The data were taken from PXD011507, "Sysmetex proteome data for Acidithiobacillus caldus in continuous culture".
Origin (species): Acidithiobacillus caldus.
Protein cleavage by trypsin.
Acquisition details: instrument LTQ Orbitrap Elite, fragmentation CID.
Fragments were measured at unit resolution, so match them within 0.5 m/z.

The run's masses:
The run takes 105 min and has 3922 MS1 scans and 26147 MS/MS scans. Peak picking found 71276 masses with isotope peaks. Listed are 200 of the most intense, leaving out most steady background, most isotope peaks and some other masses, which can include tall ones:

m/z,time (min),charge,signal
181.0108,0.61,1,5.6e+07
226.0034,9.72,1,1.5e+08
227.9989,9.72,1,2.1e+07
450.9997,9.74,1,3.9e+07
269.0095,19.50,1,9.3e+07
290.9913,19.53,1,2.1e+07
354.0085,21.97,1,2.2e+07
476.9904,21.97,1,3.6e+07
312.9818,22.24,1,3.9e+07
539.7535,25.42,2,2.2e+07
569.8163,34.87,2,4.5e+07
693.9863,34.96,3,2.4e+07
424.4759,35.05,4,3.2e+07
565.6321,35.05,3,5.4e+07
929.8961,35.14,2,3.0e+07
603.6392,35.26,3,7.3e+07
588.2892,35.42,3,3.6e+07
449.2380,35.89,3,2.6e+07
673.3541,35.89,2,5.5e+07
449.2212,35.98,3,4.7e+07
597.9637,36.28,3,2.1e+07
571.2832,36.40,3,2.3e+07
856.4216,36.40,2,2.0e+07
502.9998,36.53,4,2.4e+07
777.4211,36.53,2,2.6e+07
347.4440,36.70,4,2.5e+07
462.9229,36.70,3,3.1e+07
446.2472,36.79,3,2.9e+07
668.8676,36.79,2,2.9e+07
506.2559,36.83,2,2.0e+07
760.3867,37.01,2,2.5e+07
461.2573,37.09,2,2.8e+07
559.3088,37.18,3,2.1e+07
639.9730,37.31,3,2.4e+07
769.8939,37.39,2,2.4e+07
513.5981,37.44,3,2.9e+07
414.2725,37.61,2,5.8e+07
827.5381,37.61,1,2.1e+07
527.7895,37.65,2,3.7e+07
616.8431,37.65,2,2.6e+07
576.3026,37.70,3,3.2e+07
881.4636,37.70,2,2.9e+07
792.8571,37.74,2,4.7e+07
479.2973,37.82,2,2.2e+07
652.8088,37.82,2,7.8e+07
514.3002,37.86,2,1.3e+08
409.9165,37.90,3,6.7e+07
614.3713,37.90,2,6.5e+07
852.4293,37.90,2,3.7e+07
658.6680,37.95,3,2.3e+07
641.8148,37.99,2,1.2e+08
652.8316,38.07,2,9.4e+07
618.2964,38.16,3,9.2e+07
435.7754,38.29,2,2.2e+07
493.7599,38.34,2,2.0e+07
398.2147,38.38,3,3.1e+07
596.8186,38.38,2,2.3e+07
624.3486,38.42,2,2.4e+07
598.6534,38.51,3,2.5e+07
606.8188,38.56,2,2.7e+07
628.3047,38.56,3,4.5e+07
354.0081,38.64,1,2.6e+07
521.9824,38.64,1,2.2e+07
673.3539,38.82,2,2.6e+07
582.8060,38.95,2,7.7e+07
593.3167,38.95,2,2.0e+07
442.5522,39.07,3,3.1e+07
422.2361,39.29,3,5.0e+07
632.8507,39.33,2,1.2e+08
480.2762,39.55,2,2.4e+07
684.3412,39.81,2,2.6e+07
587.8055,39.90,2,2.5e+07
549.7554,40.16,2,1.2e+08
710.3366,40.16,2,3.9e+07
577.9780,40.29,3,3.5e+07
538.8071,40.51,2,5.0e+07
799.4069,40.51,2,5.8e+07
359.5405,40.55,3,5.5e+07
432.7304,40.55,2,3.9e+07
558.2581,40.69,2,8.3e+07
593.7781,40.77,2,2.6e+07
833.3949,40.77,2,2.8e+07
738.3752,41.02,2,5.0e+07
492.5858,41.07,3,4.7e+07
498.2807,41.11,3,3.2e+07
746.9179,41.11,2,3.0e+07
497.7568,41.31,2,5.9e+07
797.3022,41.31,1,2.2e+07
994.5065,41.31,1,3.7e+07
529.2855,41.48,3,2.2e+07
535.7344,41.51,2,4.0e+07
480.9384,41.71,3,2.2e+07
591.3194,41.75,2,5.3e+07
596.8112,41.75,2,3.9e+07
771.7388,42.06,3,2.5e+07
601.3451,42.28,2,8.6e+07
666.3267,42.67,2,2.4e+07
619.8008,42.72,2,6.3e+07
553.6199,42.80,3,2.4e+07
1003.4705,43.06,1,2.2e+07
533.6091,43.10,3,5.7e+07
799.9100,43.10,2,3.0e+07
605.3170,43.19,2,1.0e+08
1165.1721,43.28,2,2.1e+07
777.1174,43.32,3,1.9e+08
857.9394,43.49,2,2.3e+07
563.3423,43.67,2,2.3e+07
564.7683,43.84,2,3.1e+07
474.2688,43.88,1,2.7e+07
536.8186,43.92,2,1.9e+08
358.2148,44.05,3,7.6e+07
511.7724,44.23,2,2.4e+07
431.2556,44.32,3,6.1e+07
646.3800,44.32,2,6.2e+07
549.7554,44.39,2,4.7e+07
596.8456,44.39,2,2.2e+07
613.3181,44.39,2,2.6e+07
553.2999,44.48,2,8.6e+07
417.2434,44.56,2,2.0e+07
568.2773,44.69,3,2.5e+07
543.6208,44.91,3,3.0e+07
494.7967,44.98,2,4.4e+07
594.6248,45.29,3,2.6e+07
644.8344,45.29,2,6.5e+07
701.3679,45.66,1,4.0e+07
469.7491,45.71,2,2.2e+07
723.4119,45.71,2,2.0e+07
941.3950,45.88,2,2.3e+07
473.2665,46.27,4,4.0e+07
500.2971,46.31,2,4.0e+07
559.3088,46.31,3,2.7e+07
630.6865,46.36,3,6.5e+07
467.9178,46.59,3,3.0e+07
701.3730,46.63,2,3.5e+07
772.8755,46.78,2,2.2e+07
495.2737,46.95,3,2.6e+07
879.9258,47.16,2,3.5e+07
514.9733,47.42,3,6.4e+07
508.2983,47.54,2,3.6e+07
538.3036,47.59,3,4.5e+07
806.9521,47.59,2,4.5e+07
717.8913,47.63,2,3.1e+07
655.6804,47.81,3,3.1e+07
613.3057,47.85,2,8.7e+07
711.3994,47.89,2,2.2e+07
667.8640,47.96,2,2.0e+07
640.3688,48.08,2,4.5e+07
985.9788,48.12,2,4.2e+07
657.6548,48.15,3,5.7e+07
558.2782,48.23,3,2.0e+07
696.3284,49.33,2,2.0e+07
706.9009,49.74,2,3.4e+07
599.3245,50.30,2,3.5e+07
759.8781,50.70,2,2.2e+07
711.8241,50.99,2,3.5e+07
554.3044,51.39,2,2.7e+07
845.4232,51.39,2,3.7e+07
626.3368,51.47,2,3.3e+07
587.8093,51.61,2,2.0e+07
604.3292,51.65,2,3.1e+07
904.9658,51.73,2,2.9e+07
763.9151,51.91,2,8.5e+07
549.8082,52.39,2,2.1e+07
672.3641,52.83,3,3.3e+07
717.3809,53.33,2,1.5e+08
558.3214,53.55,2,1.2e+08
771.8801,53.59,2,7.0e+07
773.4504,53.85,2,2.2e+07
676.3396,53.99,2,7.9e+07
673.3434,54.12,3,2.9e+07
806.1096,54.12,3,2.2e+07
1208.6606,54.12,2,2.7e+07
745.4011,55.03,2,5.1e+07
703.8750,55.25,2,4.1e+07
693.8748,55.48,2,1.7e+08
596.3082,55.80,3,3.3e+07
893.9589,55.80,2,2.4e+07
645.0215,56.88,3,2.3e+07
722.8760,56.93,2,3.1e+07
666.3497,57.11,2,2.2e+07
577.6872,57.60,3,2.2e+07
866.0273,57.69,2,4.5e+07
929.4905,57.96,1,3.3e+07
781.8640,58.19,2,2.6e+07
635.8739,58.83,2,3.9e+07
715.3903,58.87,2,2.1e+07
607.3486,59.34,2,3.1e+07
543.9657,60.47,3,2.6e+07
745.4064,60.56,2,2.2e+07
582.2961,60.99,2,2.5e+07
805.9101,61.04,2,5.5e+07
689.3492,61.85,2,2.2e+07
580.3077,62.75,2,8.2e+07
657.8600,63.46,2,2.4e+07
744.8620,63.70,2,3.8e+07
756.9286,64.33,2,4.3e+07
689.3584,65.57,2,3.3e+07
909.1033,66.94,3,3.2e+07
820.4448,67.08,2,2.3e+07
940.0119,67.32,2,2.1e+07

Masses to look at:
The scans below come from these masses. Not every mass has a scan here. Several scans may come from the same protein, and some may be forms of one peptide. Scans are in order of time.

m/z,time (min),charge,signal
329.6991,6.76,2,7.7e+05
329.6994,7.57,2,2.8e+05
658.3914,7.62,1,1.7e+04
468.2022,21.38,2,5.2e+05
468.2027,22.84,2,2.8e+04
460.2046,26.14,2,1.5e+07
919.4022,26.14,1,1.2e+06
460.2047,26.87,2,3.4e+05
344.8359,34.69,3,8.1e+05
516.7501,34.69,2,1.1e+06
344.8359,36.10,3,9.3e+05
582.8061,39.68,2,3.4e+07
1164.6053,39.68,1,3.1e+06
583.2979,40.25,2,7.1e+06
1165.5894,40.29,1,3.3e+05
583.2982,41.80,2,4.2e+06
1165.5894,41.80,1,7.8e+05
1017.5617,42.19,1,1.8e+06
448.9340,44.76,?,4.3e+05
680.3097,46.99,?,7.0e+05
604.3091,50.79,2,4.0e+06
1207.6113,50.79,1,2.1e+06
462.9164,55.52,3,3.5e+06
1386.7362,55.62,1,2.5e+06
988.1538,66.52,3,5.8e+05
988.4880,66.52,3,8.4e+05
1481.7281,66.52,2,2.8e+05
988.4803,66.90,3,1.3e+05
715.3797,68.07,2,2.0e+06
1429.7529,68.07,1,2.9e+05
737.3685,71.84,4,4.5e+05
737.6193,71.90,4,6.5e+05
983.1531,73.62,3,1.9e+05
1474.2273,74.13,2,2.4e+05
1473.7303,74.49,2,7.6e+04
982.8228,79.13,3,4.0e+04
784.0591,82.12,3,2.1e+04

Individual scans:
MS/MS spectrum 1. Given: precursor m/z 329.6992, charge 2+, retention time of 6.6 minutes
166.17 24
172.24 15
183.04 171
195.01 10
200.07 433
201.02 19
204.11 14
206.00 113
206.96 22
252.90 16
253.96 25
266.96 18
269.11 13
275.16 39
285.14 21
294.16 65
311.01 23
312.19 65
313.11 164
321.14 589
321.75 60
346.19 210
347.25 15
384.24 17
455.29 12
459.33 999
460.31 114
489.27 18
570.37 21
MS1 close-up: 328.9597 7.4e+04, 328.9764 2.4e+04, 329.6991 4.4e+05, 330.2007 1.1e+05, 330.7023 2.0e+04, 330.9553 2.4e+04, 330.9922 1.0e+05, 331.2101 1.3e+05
Best match: AQLAAGK
Confidence: 99%
Peak identities:
mz,ion
204.11,y2+
275.16,y3+
346.19,y4+
459.33,y5+
294.16,y6++
200.07,b2+
313.11,b3+
384.24,b4+
455.29,b5+
570.37,y6-NH3+
183.04,b2-NH3+
285.14,a3+
321.14,prec-H2O++
460.31,y5+ 13C

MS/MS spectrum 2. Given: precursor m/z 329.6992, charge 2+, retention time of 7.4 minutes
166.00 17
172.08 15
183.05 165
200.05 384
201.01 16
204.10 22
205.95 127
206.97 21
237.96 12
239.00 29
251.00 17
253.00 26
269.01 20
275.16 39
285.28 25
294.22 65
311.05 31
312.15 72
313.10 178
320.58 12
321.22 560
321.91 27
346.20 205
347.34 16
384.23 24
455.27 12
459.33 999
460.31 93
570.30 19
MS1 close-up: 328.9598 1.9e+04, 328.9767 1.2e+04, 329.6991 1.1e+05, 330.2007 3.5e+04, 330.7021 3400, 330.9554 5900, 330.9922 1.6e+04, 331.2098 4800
Same precursor as scan 1. Shared peaks include that scan's b3+, b4+, b5+, y2+, y3+, y4+, y5+ and y6++.
Best match: AQLAAGK
Confidence: 99%
Peak identities:
mz,ion
204.10,y2+
275.16,y3+
346.20,y4+
459.33,y5+
294.22,y6++
200.05,b2+
313.10,b3+
384.23,b4+
455.27,b5+
183.05,b2-NH3+
285.28,a3+
460.31,y5+ 13C

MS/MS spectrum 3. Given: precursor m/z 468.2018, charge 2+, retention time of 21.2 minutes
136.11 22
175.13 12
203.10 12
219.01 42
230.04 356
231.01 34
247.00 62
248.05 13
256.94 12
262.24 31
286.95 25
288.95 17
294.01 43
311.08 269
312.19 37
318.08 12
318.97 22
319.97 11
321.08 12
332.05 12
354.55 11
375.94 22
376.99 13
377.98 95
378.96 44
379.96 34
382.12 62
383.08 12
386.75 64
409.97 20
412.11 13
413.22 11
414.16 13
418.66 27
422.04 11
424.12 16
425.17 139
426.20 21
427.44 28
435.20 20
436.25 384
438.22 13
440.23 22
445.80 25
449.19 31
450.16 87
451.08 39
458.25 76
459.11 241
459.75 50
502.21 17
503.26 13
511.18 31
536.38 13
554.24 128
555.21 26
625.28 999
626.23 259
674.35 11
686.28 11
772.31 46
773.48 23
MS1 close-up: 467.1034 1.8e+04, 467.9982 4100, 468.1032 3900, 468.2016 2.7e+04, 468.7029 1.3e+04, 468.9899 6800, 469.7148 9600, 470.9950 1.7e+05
Best match: YM(+15.99)AEYSR
Confidence: 99%
Peak identities:
mz,ion
262.24,y2+
425.17,y3+
554.24,y4+
625.28,y5+
772.31,y6+
386.75,y6++
311.08,b2+
382.12,b3+
511.18,b4+
459.11,prec-H2O++
383.08,b3+ 13C
426.20,y3+ 13C
555.21,y4+ 13C
626.23,y5+ 13C
773.48,y6+ 13C

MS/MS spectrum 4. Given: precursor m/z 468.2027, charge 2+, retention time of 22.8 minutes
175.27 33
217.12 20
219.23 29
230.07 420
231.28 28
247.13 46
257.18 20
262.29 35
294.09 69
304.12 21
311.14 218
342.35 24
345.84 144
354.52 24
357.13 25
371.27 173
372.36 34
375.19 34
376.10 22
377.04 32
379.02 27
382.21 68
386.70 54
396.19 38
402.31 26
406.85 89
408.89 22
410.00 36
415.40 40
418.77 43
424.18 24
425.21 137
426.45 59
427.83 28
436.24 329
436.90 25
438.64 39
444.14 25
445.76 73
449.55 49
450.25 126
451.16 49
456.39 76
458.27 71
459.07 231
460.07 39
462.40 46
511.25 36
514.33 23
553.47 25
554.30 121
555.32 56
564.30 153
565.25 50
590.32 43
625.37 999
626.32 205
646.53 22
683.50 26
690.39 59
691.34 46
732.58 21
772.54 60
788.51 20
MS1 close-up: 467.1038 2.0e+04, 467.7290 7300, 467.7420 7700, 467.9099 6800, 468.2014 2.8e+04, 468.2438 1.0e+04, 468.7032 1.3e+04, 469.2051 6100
The same precursor as scan 3, but 2 min later. The peaks in common include that scan's b2+, b3+, b4+, y2+, y3+, y4+ and y5+.
Best match: YM(+15.99)AEYSR
Confidence: 99%
Peak identities:
mz,ion
175.27,y1+
262.29,y2+
425.21,y3+
554.30,y4+
625.37,y5+
311.14,b2+
382.21,b3+
511.25,b4+
459.07,prec-H2O++
555.32,y4+ 13C
626.32,y5+ 13C

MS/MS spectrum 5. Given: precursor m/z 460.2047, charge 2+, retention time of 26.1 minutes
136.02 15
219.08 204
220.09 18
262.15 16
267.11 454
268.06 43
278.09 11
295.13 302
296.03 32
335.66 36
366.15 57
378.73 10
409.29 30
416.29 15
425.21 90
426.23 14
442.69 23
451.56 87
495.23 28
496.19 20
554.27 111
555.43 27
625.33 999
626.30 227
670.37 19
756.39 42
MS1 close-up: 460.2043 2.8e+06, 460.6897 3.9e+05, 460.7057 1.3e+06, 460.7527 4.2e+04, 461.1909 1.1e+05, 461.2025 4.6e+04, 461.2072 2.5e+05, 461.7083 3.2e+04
Against scan 3, the neutral mass is about 15.99 Da lighter. Shared peaks include scan 3's y2+, y3+, y4+ and y5+. Moved by the same mass: scan 3's b2+ to 295.13, b3+ to 366.15, b4+ to 495.23, y6+ to 756.39.
Best match: YMAEYSR
Confidence: 99%
Peak identities:
mz,ion
262.15,y2+
425.21,y3+
554.27,y4+
625.33,y5+
756.39,y6+
295.13,b2+
366.15,b3+
495.23,b4+
267.11,a2+
451.56,prec-H2O++
426.23,y3+ 13C
555.43,y4+ 13C
626.30,y5+ 13C

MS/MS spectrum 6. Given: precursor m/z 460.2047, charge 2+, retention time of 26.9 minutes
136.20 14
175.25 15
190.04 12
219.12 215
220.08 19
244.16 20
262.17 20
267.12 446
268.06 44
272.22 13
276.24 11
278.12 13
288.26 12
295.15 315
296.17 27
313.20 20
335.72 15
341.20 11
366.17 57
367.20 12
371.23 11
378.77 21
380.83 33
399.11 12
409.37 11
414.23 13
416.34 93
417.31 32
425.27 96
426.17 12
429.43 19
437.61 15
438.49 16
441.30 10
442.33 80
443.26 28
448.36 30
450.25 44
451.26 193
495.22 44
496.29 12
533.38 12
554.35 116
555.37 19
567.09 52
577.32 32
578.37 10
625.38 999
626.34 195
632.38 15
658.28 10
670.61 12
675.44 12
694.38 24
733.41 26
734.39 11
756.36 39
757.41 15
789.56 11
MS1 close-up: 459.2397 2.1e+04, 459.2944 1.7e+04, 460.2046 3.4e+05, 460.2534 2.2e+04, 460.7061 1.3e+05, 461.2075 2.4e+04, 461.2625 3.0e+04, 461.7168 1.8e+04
Same precursor as scan 5. The peaks in common include that scan's b2+, b3+, b4+, y2+, y3+, y4+, y5+ and y6+.
Best match: YMAEYSR
Confidence: 99%
Peak identities:
mz,ion
262.17,y2+
425.27,y3+
554.35,y4+
625.38,y5+
756.36,y6+
378.77,y6++
295.15,b2+
366.17,b3+
495.22,b4+
244.16,y2-H2O+
267.12,a2+
451.26,prec-H2O++
367.20,b3+ 13C
426.17,y3+ 13C
496.29,b4+ 13C
555.37,y4+ 13C
626.34,y5+ 13C
757.41,y6+ 13C

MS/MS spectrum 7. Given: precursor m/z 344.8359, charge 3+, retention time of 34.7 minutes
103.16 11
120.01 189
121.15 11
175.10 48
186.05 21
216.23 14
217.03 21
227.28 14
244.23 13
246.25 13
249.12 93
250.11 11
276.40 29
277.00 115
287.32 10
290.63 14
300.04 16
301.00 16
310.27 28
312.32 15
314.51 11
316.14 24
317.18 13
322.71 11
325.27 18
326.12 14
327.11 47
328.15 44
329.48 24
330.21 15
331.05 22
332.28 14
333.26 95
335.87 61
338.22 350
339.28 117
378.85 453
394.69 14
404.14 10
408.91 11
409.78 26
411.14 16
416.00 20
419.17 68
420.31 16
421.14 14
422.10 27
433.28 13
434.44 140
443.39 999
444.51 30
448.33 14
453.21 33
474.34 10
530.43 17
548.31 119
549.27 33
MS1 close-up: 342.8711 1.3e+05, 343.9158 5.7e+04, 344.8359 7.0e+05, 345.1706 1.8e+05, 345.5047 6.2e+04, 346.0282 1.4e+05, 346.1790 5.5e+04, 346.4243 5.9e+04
Best match: FERFDYR
Confidence: 99%
Peak identities:
mz,ion
175.10,y1+
338.22,y2+
453.21,y3+
378.85,y5++
443.39,y6++
277.00,b2+
434.44,y6-H2O++
249.12,a2+
120.01,imm(F)

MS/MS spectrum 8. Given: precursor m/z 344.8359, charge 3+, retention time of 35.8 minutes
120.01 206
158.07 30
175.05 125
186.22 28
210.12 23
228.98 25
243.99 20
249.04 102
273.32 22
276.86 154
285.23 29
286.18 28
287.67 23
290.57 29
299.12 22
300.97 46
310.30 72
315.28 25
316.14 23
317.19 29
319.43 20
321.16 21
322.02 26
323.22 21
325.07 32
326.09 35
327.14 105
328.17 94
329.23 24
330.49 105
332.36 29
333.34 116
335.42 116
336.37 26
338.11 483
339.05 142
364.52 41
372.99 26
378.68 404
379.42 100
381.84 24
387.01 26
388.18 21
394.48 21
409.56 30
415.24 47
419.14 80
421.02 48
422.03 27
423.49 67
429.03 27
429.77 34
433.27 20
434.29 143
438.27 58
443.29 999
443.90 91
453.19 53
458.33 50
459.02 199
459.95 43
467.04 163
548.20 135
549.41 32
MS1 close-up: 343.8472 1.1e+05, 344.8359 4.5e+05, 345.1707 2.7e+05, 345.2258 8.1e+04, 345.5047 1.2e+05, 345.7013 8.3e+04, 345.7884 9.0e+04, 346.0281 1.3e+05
Same precursor as scan 7. The peaks in common include that scan's y1+, y2+, y3+, y5++ and y6++.
Best match: FERFDYR
Confidence: 99%
Peak identities:
mz,ion
175.05,y1+
338.11,y2+
453.19,y3+
378.68,y5++
443.29,y6++
433.27,b3+
434.29,y6-H2O++
249.04,a2+
120.01,imm(F)

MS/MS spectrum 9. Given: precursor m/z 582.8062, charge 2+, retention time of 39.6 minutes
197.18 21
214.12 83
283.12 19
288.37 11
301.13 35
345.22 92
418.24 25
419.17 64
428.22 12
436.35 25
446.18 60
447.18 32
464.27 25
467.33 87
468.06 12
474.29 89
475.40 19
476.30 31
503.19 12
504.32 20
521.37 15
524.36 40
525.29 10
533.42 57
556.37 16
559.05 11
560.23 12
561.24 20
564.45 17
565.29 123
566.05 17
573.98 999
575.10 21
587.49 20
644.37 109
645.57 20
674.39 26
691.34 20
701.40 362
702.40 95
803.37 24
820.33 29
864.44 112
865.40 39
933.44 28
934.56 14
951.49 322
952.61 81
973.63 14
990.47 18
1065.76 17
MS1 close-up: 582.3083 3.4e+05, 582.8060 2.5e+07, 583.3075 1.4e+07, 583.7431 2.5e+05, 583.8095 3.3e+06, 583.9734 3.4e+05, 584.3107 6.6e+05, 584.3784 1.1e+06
Best match: VNSYGGIEGLR
Confidence: 99%
Peak identities:
mz,ion
345.22,y3+
474.29,y4+
587.49,y5+
644.37,y6+
701.40,y7+
864.44,y8+
951.49,y9+
476.30,y9++
533.42,y10++
214.12,b2+
301.13,b3+
464.27,b4+
691.34,b7+
820.33,b8+
990.47,b10+
933.44,y9-H2O+
467.33,y9-H2O++
524.36,y10-H2O++
197.18,b2-NH3+
446.18,b4-H2O+
561.24,b6-NH3+
674.39,b7-NH3+
803.37,b8-NH3+
436.35,a4+
573.98,prec-H2O++
475.40,y4+ 13C
645.57,y6+ 13C
702.40,y7+ 13C
865.40,y8+ 13C
934.56,y9-H2O+ 13C
952.61,y9+ 13C

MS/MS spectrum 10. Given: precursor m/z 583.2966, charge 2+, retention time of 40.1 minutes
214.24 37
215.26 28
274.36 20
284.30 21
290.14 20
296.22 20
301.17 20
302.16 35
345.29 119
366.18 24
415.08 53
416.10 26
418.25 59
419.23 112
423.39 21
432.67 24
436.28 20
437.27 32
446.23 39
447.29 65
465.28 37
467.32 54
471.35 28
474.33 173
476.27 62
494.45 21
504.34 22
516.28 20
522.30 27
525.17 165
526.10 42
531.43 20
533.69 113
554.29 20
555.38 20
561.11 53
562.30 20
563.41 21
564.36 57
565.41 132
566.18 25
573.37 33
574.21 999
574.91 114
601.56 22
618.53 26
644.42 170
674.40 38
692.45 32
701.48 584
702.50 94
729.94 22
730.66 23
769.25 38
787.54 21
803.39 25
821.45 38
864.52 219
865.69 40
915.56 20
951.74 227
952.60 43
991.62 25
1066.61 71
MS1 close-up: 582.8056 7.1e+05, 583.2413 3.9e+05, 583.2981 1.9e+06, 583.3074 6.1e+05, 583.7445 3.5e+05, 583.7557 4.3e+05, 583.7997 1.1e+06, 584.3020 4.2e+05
Relative to scan 9, the neutral mass is about 0.98 Da heavier. Recurring here: that scan's y3+, y4+, y6+, y7+, y8+, y9+, y9++ and y10++.
Best match: VN(+0.98)SYGGIEGLR
Confidence: 98%
Peak identities:
mz,ion
345.29,y3+
474.33,y4+
644.42,y6+
701.48,y7+
864.52,y8+
951.74,y9+
476.27,y9++
1066.61,y10+
533.69,y10++
302.16,b3+
465.28,b4+
522.30,b5+
692.45,b7+
821.45,b8+
991.62,b10+
284.30,b3-H2O+
447.29,b4-H2O+
504.34,b5-H2O+
674.40,b7-H2O+
803.39,b8-H2O+
437.27,a4+
574.21,prec-H2O++
702.50,y7+ 13C
865.69,y8+ 13C
952.60,y9+ 13C

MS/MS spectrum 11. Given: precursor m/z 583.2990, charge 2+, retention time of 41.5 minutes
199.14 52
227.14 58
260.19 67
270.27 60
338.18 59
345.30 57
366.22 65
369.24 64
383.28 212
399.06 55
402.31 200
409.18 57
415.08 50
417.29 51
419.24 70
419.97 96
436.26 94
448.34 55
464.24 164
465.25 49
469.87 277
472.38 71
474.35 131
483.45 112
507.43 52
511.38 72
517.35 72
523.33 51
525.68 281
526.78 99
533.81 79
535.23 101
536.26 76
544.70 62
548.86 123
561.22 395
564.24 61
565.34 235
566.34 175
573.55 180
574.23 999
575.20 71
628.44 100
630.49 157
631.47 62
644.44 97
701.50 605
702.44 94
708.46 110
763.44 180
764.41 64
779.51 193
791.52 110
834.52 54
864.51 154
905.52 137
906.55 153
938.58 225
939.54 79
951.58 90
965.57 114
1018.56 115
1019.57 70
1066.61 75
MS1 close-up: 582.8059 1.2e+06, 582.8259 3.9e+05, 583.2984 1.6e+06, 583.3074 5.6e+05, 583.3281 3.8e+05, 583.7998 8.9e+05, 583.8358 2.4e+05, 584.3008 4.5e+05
Same precursor as scan 10. Shared peaks include that scan's y3+, y4+, y6+, y7+, y8+, y9+, y10+ and y10++.
Best match: VN(+0.98)SYGGIEGLR
Confidence: 99%
Peak identities:
mz,ion
345.30,y3+
474.35,y4+
644.44,y6+
701.50,y7+
864.51,y8+
951.58,y9+
1066.61,y10+
533.81,y10++
270.27,y2-H2O+
448.34,b4-NH3+
561.22,b6-H2O+
574.23,prec-H2O++
702.44,y7+ 13C

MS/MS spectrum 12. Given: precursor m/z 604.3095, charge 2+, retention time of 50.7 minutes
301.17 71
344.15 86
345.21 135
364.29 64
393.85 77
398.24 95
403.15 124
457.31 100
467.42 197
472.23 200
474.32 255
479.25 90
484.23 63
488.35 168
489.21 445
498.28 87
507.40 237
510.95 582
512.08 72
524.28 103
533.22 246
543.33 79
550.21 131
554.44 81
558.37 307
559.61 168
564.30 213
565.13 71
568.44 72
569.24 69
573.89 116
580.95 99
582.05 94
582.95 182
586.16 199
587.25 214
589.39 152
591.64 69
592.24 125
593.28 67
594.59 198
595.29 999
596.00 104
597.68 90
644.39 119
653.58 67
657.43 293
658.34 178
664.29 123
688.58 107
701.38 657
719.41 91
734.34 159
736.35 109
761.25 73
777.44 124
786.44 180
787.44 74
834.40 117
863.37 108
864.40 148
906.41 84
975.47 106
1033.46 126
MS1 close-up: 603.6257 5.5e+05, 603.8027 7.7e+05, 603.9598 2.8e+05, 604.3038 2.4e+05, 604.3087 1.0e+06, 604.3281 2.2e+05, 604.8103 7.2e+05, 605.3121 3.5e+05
Against scan 9, the neutral mass is about 43.01 Da heavier. Recurring here: scan 9's y3+, y4+, y5+, y6+, y7+, y8+ and y10++. Shifted by that mass: that scan's b3+ to 344.15, b4+ to 507.40, b7+ to 734.34, b8+ to 863.37, b10+ to 1033.46.
Best match: (+43.01)-VNSYGGIEGLR
Confidence: 90%
Peak identities:
mz,ion
345.21,y3+
474.32,y4+
587.25,y5+
644.39,y6+
701.38,y7+
864.40,y8+
533.22,y10++
344.15,b3+
507.40,b4+
564.30,b5+
734.34,b7+
863.37,b8+
1033.46,b10+
457.31,y4-NH3+
489.21,b4-H2O+
479.25,a4+
595.29,prec-H2O++
565.13,b5+ 13C

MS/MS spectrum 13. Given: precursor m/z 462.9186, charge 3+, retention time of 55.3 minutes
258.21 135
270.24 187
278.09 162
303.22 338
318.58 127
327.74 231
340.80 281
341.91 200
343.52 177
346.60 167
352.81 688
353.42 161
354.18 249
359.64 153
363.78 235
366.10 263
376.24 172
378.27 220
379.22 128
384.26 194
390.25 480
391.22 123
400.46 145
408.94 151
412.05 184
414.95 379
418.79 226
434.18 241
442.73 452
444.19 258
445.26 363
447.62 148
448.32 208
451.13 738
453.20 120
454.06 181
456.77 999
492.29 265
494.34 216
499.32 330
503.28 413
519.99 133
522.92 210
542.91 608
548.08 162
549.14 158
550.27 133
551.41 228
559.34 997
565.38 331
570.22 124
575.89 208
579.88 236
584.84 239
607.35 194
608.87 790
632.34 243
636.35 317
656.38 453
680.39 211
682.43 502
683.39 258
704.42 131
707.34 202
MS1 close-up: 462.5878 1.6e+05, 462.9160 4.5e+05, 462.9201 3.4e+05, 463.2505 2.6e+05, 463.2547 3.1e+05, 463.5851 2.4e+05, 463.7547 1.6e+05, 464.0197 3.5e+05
Best match: MSPLLNVELSGAR
Confidence: 99%
Peak identities:
mz,ion
303.22,y3+
390.25,y4+
503.28,y5+
632.34,y6+
584.84,y11++
656.38,b6+
378.27,b7++
442.73,b8++
499.32,b9++
542.91,b10++
391.22,y4+ 13C

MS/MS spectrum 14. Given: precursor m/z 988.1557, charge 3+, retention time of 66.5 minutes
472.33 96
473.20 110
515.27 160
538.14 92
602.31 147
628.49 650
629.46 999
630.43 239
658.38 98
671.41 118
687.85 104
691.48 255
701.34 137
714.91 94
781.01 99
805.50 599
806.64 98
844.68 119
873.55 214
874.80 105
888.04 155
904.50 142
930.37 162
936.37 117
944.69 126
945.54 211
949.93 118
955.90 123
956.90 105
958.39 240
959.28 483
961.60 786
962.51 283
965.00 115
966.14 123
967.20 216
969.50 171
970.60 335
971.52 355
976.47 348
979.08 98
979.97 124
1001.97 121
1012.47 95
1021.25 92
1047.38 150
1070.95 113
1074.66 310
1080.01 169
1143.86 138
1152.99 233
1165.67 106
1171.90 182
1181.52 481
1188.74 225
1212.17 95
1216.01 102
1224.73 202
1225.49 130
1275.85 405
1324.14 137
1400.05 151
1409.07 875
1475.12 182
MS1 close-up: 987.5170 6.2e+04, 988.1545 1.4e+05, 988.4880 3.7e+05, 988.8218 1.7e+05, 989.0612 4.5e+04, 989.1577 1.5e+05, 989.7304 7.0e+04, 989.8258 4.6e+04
Best match: ADTNLSGPGYANQIDAWNLGVNGGLM(+15.99)GIK
Confidence: 90%
Peak identities:
mz,ion
691.48,y7+
805.50,y8+
904.50,y9+
961.60,y10+
1074.66,y11+
1188.74,y12+
781.01,y15++
1152.99,y22++
1181.52,y23++
1224.73,y24++
515.27,b5+
602.31,b6+
976.47,b10+
888.04,b17++
1409.07,b28++
1021.25,b20-H2O++
806.64,y8+ 13C
962.51,y10+ 13C

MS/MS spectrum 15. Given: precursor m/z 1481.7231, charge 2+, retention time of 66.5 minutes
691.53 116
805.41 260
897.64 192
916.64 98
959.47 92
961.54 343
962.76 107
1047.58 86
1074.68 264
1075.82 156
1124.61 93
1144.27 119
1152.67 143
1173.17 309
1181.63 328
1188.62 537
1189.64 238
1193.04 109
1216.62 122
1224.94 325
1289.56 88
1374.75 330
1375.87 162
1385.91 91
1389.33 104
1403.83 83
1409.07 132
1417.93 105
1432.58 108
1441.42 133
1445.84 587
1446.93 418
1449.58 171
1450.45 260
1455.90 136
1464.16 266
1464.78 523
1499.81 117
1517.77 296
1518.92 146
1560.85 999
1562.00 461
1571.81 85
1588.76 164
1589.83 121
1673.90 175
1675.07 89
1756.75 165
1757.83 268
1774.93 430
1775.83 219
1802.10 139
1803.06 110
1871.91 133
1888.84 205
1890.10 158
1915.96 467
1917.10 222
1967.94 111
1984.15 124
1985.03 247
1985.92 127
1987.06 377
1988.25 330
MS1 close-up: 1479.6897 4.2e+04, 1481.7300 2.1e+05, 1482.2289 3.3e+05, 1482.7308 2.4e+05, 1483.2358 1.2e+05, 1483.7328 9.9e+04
The same neutral mass as scan 14, in a different charge state and at about the same time. Shared peaks include that scan's y7+, y8+, y10+, y11+, y12+, y22++ and y24++.
Best match: ADTNLSGPGYANQIDAWNLGVNGGLM(+15.99)GIK
Confidence: 99%
Peak identities:
mz,ion
691.53,y7+
805.41,y8+
961.54,y10+
1074.68,y11+
1188.62,y12+
1374.75,y13+
1445.84,y14+
1560.85,y15+
1673.90,y16+
1802.10,y17+
1915.96,y18+
1987.06,y19+
1152.67,y22++
1224.94,y24++
1047.58,b11+
1289.56,b13+
1517.77,b15+
1588.76,b16+
1774.93,b17+
1888.84,b18+
959.47,b10-NH3+
1499.81,b15-H2O+
1571.81,b16-NH3+
1756.75,b17-H2O+
1757.83,b17-NH3+
1871.91,b18-NH3+
1985.03,b19-NH3+
1075.82,y11+ 13C
1189.64,y12+ 13C
1375.87,y13+ 13C
1446.93,y14+ 13C
1518.92,b15+ 13C
1562.00,y15+ 13C
1589.83,b16+ 13C
1675.07,y16+ 13C
1775.83,b17+ 13C
1803.06,y17+ 13C
1917.10,y18+ 13C
1985.92,b19-NH3+ 13C
1988.25,y19+ 13C

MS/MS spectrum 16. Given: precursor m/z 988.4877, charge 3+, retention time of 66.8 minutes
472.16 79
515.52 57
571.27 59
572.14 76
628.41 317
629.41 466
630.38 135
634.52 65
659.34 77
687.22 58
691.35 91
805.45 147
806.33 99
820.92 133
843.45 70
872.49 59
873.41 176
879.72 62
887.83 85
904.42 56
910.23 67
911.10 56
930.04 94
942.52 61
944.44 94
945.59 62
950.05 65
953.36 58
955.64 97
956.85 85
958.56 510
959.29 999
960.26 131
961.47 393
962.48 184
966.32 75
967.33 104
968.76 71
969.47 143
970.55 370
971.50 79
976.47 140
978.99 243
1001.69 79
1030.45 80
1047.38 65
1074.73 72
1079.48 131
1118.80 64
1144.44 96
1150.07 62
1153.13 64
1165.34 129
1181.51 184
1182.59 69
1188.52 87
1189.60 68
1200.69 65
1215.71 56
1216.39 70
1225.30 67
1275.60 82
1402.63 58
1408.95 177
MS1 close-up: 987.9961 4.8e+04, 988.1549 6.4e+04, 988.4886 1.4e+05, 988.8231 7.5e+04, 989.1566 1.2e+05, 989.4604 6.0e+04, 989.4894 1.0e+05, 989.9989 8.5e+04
Best match: ADTNLSGPGYANQIDAWN(+0.98)LGVNGGLM(+15.99)GIK
Confidence: 40%
Other possibilities: ADTNLSGPGYANQIDAWNLGVNGGLM(+15.99)GIK at M+1, 40%; none of these, 20%
The 1 Da shift has two readings: isotope or deamidation.
Peak identities, taking the likeliest candidate:
mz,ion
634.52,y6+
691.35,y7+
805.45,y8+
904.42,y9+
961.47,y10+
1074.73,y11+
959.29,y18++
1153.13,y22++
1181.51,y23++
1225.30,y24++
659.34,b7+
976.47,b10+
1047.38,b11+
1402.63,b14+
887.83,b17++
944.44,y10-NH3+
1030.45,b20++ or b11-NH3+
806.33,y8+ 13C
962.48,y10+ 13C

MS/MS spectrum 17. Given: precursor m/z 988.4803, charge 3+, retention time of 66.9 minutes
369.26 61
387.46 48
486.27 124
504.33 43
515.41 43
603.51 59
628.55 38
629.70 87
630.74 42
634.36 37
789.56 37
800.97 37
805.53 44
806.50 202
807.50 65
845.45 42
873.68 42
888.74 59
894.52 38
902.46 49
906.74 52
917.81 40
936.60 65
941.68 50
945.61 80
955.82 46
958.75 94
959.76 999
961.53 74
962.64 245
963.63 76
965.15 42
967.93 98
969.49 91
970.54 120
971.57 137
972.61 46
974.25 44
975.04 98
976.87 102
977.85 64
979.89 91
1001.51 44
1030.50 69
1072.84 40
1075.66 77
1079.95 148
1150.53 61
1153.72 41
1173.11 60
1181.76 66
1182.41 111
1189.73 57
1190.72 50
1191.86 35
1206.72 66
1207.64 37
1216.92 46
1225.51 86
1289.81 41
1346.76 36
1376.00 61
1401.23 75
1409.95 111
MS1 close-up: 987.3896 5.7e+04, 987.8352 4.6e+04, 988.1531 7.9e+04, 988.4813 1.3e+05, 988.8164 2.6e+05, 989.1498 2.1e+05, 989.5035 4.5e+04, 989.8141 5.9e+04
Best match: ADTNLSGPGYANQIDAWNLGVN(+0.98)GGLM(+15.99)GIK
Confidence: 80%
Other possibilities: none of these, 20%
Peak identities:
mz,ion
634.36,y6+
806.50,y8+
962.64,y10+
1075.66,y11+
1189.73,y12+
1376.00,y13+
1181.76,y23++
1225.51,y24++
515.41,b5+
1289.81,b13+
1079.95,b21++
789.56,y8-NH3+
807.50,y8+ 13C
963.63,y10+ 13C
1190.72,y12+ 13C

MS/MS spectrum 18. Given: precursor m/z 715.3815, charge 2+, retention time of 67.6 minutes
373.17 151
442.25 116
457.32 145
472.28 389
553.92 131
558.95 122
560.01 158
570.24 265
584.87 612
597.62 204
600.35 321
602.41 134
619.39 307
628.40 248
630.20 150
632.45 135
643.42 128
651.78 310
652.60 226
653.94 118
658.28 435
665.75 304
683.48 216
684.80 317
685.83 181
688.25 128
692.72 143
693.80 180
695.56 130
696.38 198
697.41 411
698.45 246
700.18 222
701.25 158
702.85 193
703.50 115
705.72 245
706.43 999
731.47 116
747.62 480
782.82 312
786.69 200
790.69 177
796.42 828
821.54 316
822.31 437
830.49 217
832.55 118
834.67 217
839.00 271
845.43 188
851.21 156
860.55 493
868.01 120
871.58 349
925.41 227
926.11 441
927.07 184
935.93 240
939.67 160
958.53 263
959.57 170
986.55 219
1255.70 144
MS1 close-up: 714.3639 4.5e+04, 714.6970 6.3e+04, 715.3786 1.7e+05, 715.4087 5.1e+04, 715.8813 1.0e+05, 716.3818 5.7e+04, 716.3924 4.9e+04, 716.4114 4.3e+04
Best match: (+43.01)-MSPLLNVELSGAR
Confidence: 90%
Peak identities:
mz,ion
632.45,y6+
731.47,y7+
845.43,y8+
958.53,y9+
584.87,y11++
628.40,y12++
472.28,b4+
373.17,y4-NH3+
1255.70,y12+ or b12+
706.43,prec-H2O++
959.57,y9+ 13C

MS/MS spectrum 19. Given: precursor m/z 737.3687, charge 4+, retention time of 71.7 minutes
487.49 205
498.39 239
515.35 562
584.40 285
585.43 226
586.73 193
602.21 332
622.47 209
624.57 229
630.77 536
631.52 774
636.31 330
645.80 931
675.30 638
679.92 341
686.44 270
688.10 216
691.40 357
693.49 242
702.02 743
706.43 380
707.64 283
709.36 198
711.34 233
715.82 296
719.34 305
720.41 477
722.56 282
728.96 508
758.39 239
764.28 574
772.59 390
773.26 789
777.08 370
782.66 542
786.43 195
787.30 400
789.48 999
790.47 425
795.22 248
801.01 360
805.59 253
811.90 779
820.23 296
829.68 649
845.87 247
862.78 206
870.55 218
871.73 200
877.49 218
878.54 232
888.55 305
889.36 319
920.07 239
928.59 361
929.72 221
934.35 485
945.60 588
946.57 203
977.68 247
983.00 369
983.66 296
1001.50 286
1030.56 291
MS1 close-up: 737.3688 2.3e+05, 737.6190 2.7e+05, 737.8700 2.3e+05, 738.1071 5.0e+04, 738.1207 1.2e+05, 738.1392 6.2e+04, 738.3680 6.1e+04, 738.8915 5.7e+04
Against scan 15, the neutral mass is about 15.99 Da lighter. Moved by the same mass: scan 15's y7+ to 675.30, y8+ to 789.48, y10+ to 945.60.
Best match: ADTNLSGPGYANQIDAWNLGVNGGLMGIK
Confidence: 90%
Peak identities:
mz,ion
675.30,y7+
789.48,y8+
888.55,y9+
945.60,y10+
715.82,y14++
773.26,y15++
829.68,y16++
515.35,b5+
602.21,b6+
702.02,b14++
795.22,b16++
1001.50,b19++
870.55,y9-H2O+
584.40,b6-H2O+
790.47,y8+ 13C
946.57,y10+ 13C

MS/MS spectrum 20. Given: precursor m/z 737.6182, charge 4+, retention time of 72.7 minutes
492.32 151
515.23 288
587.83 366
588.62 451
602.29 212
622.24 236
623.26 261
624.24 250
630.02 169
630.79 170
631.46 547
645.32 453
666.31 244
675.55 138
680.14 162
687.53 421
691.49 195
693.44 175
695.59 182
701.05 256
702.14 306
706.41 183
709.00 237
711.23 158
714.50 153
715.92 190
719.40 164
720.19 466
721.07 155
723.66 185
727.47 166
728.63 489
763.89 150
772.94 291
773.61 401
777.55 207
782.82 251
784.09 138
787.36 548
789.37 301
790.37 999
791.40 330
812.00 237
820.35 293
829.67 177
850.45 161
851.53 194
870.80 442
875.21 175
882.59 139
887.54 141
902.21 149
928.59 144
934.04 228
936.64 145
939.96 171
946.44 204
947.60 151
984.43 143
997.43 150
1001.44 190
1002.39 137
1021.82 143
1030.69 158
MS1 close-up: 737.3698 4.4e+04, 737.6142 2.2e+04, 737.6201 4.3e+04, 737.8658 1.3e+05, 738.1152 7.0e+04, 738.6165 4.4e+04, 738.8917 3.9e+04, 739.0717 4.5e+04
Compared with scan 19, this peptide measures about 1.00 Da heavier. Recurring here: scan 19's b5+, b6+, b14++, b19++, y7+, y14++ and y15++.
Best match: ADTNLSGPGYANQIDAWNLGVN(+0.98)GGLMGIK
Confidence: 80%
Other possibilities: none of these, 20%
Peak identities:
mz,ion
675.55,y7+
790.37,y8+
946.44,y10+
715.92,y14++
773.61,y15++
515.23,b5+
602.29,b6+
702.14,b14++
1001.44,b19++
791.40,y8+ 13C
947.60,y10+ 13C

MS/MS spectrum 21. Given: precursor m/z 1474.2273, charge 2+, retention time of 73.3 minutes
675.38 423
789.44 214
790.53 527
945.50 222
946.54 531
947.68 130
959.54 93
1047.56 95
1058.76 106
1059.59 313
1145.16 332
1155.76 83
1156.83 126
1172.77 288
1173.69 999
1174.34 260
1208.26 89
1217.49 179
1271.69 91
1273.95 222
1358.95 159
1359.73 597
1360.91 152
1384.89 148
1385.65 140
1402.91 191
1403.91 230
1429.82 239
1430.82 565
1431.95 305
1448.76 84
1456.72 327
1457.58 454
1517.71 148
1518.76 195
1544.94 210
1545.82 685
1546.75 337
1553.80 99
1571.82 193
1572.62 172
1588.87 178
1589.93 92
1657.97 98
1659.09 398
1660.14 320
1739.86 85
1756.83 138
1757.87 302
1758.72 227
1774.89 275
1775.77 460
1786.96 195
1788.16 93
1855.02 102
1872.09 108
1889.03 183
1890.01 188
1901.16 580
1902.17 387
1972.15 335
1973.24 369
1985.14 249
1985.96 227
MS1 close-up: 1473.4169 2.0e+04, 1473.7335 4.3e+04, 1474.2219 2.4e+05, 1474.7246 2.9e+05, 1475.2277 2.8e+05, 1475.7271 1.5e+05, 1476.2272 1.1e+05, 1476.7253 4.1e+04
Compared with scan 15, the neutral mass is about 14.99 Da lighter. Recurring here: scan 15's b11+, b15+, b16+, b17+ and b18+. Shifted by that mass: scan 15's y8+ to 790.53, y10+ to 946.54, y11+ to 1059.59, y12+ to 1173.69, y13+ to 1359.73.
Best match: ADTNLSGPGYANQIDAWNLGVN(+0.98)GGLMGIK
Confidence: 90%
Peak identities:
mz,ion
675.38,y7+
790.53,y8+
946.54,y10+
1059.59,y11+
1173.69,y12+
1359.73,y13+
1430.82,y14+
1545.82,y15+
1659.09,y16+
1786.96,y17+
1901.16,y18+
1972.15,y19+
1145.16,y22++
1273.95,y25++
1047.56,b11+
1517.71,b15+
1588.87,b16+
1774.89,b17+
1889.03,b18+
1155.76,y12-H2O+
1208.26,y24-H2O++
959.54,b10-NH3+
1271.69,b13-H2O+
1571.82,b16-NH3+
1756.83,b17-H2O+
1757.87,b17-NH3+
947.68,y10+ 13C
1360.91,y13+ 13C
1431.95,y14+ 13C
1546.75,y15+ 13C
1572.62,b16-NH3+ 13C
1589.93,b16+ 13C
1660.14,y16+ 13C
1758.72,b17-NH3+ 13C
1788.16,y17+ 13C
1890.01,b18+ 13C
1902.17,y18+ 13C
1973.24,y19+ 13C

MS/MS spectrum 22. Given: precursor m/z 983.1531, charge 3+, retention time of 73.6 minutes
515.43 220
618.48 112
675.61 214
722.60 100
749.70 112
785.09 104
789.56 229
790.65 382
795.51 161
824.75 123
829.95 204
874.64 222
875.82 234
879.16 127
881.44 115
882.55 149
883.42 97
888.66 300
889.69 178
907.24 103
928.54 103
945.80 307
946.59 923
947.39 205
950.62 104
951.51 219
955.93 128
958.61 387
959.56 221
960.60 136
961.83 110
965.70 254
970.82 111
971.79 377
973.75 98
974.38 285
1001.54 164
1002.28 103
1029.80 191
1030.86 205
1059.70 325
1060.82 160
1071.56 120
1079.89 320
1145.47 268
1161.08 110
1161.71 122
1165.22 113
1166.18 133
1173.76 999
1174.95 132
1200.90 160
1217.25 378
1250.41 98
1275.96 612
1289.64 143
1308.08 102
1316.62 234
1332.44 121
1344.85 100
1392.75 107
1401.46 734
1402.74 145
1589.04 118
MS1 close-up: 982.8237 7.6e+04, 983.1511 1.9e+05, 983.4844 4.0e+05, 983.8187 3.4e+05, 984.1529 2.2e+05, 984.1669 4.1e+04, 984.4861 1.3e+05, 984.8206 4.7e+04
The same neutral mass as scan 21, in a different charge state and at about the same time. Recurring here: scan 21's y7+, y8+, y10+, y11+, y12+ and y22++.
Best match: ADTNLSGPGYANQIDAWNLGVN(+0.98)GGLMGIK
Confidence: 98%
Peak identities:
mz,ion
618.48,y6+
675.61,y7+
790.65,y8+
946.59,y10+
1059.70,y11+
1173.76,y12+
829.95,y16++
1145.47,y22++
1217.25,y24++
515.43,b5+
1161.71,b12+
1289.64,b13+
1402.74,b14+
1001.54,b19++
1079.89,b21++
1344.85,b27++
1401.46,b28++
958.61,b10-H2O+
879.16,b17-H2O++
1060.82,y11+ 13C
1174.95,y12+ 13C

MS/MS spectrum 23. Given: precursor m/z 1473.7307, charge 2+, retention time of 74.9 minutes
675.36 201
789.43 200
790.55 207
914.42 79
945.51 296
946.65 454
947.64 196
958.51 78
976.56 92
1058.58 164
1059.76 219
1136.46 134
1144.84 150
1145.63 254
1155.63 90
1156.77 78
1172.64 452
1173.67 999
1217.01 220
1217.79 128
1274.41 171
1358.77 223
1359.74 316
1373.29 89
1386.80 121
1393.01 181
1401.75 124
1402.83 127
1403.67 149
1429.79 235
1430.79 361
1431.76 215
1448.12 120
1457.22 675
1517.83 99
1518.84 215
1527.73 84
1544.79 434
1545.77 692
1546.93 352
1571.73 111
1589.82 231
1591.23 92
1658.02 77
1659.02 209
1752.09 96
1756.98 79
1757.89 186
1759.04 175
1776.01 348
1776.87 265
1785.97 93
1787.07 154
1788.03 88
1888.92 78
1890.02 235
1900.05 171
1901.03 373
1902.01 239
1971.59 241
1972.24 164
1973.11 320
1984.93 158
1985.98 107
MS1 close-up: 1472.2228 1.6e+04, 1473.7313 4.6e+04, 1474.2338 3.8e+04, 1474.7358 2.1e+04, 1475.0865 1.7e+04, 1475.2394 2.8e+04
The same neutral mass as scan 19, at another charge, but 3 min later. Shared peaks include that scan's y7+, y8+ and y10+.
Best match: ADTNLSGPGYANQIDAWNLGVNGGLMGIK
Confidence: 99%
Peak identities:
mz,ion
675.36,y7+
789.43,y8+
945.51,y10+
1058.58,y11+
1172.64,y12+
1358.77,y13+
1429.79,y14+
1544.79,y15+
1658.02,y16+
1785.97,y17+
1900.05,y18+
1144.84,y22++
976.56,b10+
1517.83,b15+
1888.92,b18+
1155.63,y12-NH3+
1527.73,y15-NH3+
958.51,b10-H2O+
1571.73,b16-NH3+
1756.98,b17-H2O+
1984.93,b19-NH3+
1156.77,y12-NH3+ 13C
1985.98,b19-NH3+ 13C

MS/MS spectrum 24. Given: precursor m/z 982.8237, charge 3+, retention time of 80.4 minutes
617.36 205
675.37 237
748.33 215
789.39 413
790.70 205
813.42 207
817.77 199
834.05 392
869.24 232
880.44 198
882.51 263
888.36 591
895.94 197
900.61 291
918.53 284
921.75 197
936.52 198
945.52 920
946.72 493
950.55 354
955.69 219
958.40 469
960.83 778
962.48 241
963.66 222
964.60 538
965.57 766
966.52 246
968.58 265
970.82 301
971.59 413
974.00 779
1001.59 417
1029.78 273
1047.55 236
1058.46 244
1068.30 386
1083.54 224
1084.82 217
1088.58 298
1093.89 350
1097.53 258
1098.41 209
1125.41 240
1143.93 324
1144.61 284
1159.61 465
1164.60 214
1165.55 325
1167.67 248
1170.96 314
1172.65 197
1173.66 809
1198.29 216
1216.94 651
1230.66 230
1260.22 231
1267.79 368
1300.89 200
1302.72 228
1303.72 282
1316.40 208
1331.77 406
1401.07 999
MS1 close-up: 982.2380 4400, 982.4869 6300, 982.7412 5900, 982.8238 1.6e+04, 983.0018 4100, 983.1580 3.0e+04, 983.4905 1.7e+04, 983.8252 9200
The same neutral mass as scan 23, in a different charge state, but 5 min later. Shared peaks include that scan's y7+, y8+, y10+, y11+ and y12+.
Best match: ADTNLSGPGYANQIDAWNLGVNGGLMGIK
Confidence: 90%
Peak identities:
mz,ion
675.37,y7+
789.39,y8+
888.36,y9+
945.52,y10+
1058.46,y11+
1172.65,y12+
950.55,y18++
1216.94,y24++
813.42,b9+
1047.55,b11+
1001.59,b19++
1401.07,b28++
1144.61,y22++ or b12-NH3+
946.72,y10+ 13C

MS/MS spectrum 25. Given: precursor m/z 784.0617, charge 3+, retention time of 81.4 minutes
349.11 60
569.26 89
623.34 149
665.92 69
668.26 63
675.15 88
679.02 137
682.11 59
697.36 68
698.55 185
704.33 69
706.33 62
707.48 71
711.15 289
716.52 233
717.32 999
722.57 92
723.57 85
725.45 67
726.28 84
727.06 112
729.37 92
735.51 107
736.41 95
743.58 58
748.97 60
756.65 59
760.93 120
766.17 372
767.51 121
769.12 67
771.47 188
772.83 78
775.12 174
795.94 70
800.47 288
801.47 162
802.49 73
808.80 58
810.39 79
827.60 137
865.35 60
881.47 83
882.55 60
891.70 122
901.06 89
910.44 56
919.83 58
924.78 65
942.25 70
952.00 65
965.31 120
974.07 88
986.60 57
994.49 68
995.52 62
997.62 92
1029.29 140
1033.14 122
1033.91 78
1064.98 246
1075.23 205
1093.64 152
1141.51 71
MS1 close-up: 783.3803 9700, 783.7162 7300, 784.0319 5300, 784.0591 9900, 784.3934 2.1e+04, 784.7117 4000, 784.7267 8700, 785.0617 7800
Best match: NYAPANAYLYNTLALQFQAGF
Confidence: 90%
Peak identities:
mz,ion
569.26,y5+
697.36,y6+
810.39,y7+
881.47,y8+
994.49,y9+
349.11,b3+
865.35,b8+
1141.51,b10+
679.02,b12++
735.51,b13++
827.60,b15++
891.70,b16++
965.31,b17++
1029.29,b18++
1064.98,b19++

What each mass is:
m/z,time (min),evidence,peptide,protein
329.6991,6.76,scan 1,AQLAAGK,Porin (A0A1E7YM41)
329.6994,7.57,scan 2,AQLAAGK,Porin (A0A1E7YM41)
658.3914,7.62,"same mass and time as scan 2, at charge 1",AQLAAGK,Porin (A0A1E7YM41)
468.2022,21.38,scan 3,YM(+15.99)AEYSR,Porin (A0A1E7YM41)
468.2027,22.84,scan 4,YM(+15.99)AEYSR,Porin (A0A1E7YM41)
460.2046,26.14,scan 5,YMAEYSR,Porin (A0A1E7YM41)
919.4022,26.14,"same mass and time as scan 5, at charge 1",YMAEYSR,Porin (A0A1E7YM41)
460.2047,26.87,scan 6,YMAEYSR,Porin (A0A1E7YM41)
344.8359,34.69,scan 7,FERFDYR,Porin (A0A1E7YM41)
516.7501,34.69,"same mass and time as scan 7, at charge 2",FERFDYR,Porin (A0A1E7YM41)
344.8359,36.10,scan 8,FERFDYR,Porin (A0A1E7YM41)
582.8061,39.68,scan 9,VNSYGGIEGLR,Porin (A0A1E7YM41)
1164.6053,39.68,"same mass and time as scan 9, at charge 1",VNSYGGIEGLR,Porin (A0A1E7YM41)
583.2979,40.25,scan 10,VN(+0.98)SYGGIEGLR,Porin (A0A1E7YM41)
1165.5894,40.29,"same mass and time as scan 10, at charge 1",VN(+0.98)SYGGIEGLR,Porin (A0A1E7YM41)
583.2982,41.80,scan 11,VN(+0.98)SYGGIEGLR,Porin (A0A1E7YM41)
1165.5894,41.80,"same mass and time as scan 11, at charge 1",VN(+0.98)SYGGIEGLR,Porin (A0A1E7YM41)
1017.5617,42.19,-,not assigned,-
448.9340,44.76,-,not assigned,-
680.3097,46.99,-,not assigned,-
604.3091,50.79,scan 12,(+43.01)-VNSYGGIEGLR,Porin (A0A1E7YM41)
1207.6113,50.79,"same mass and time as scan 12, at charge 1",(+43.01)-VNSYGGIEGLR,Porin (A0A1E7YM41)
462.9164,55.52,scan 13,MSPLLNVELSGAR,Porin (A0A1E7YM41)
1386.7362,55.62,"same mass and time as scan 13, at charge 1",MSPLLNVELSGAR,Porin (A0A1E7YM41)
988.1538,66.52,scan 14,ADTNLSGPGYANQIDAWNLGVNGGLM(+15.99)GIK,Porin (A0A1E7YM41)
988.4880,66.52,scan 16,ADTNLSGPGYANQIDAWN(+0.98)LGVNGGLM(+15.99)GIK (uncertain),Porin (A0A1E7YM41)
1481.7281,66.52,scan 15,ADTNLSGPGYANQIDAWNLGVNGGLM(+15.99)GIK,Porin (A0A1E7YM41)
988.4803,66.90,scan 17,ADTNLSGPGYANQIDAWNLGVN(+0.98)GGLM(+15.99)GIK (uncertain),"Porin (A0A1E7YM41), if the peptide is right"
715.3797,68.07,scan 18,(+43.01)-MSPLLNVELSGAR,Porin (A0A1E7YM41)
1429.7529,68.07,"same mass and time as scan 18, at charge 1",(+43.01)-MSPLLNVELSGAR,Porin (A0A1E7YM41)
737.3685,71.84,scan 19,ADTNLSGPGYANQIDAWNLGVNGGLMGIK,Porin (A0A1E7YM41)
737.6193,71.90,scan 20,ADTNLSGPGYANQIDAWNLGVN(+0.98)GGLMGIK (uncertain),"Porin (A0A1E7YM41), if the peptide is right"
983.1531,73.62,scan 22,ADTNLSGPGYANQIDAWNLGVN(+0.98)GGLMGIK,Porin (A0A1E7YM41)
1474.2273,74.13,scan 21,ADTNLSGPGYANQIDAWNLGVN(+0.98)GGLMGIK,Porin (A0A1E7YM41)
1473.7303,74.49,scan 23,ADTNLSGPGYANQIDAWNLGVNGGLMGIK,Porin (A0A1E7YM41)
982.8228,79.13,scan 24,ADTNLSGPGYANQIDAWNLGVNGGLMGIK,Porin (A0A1E7YM41)
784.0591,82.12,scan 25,NYAPANAYLYNTLALQFQAGF,Porin (A0A1E7YM41)

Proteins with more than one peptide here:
- Scans 1, 2, 3, 4, 5, 6, 7, 8, 9, 10, 11, 12, 13, 14, 15, 16, 18, 19, 21, 22, 23, 24 and 25: 7 peptides of Porin (BAE27_08655, A0A1E7YM41). These scans cover residues 237-296, 326-332 and 384-411 of its 411 residues. Scans 17 and 20 may belong here too.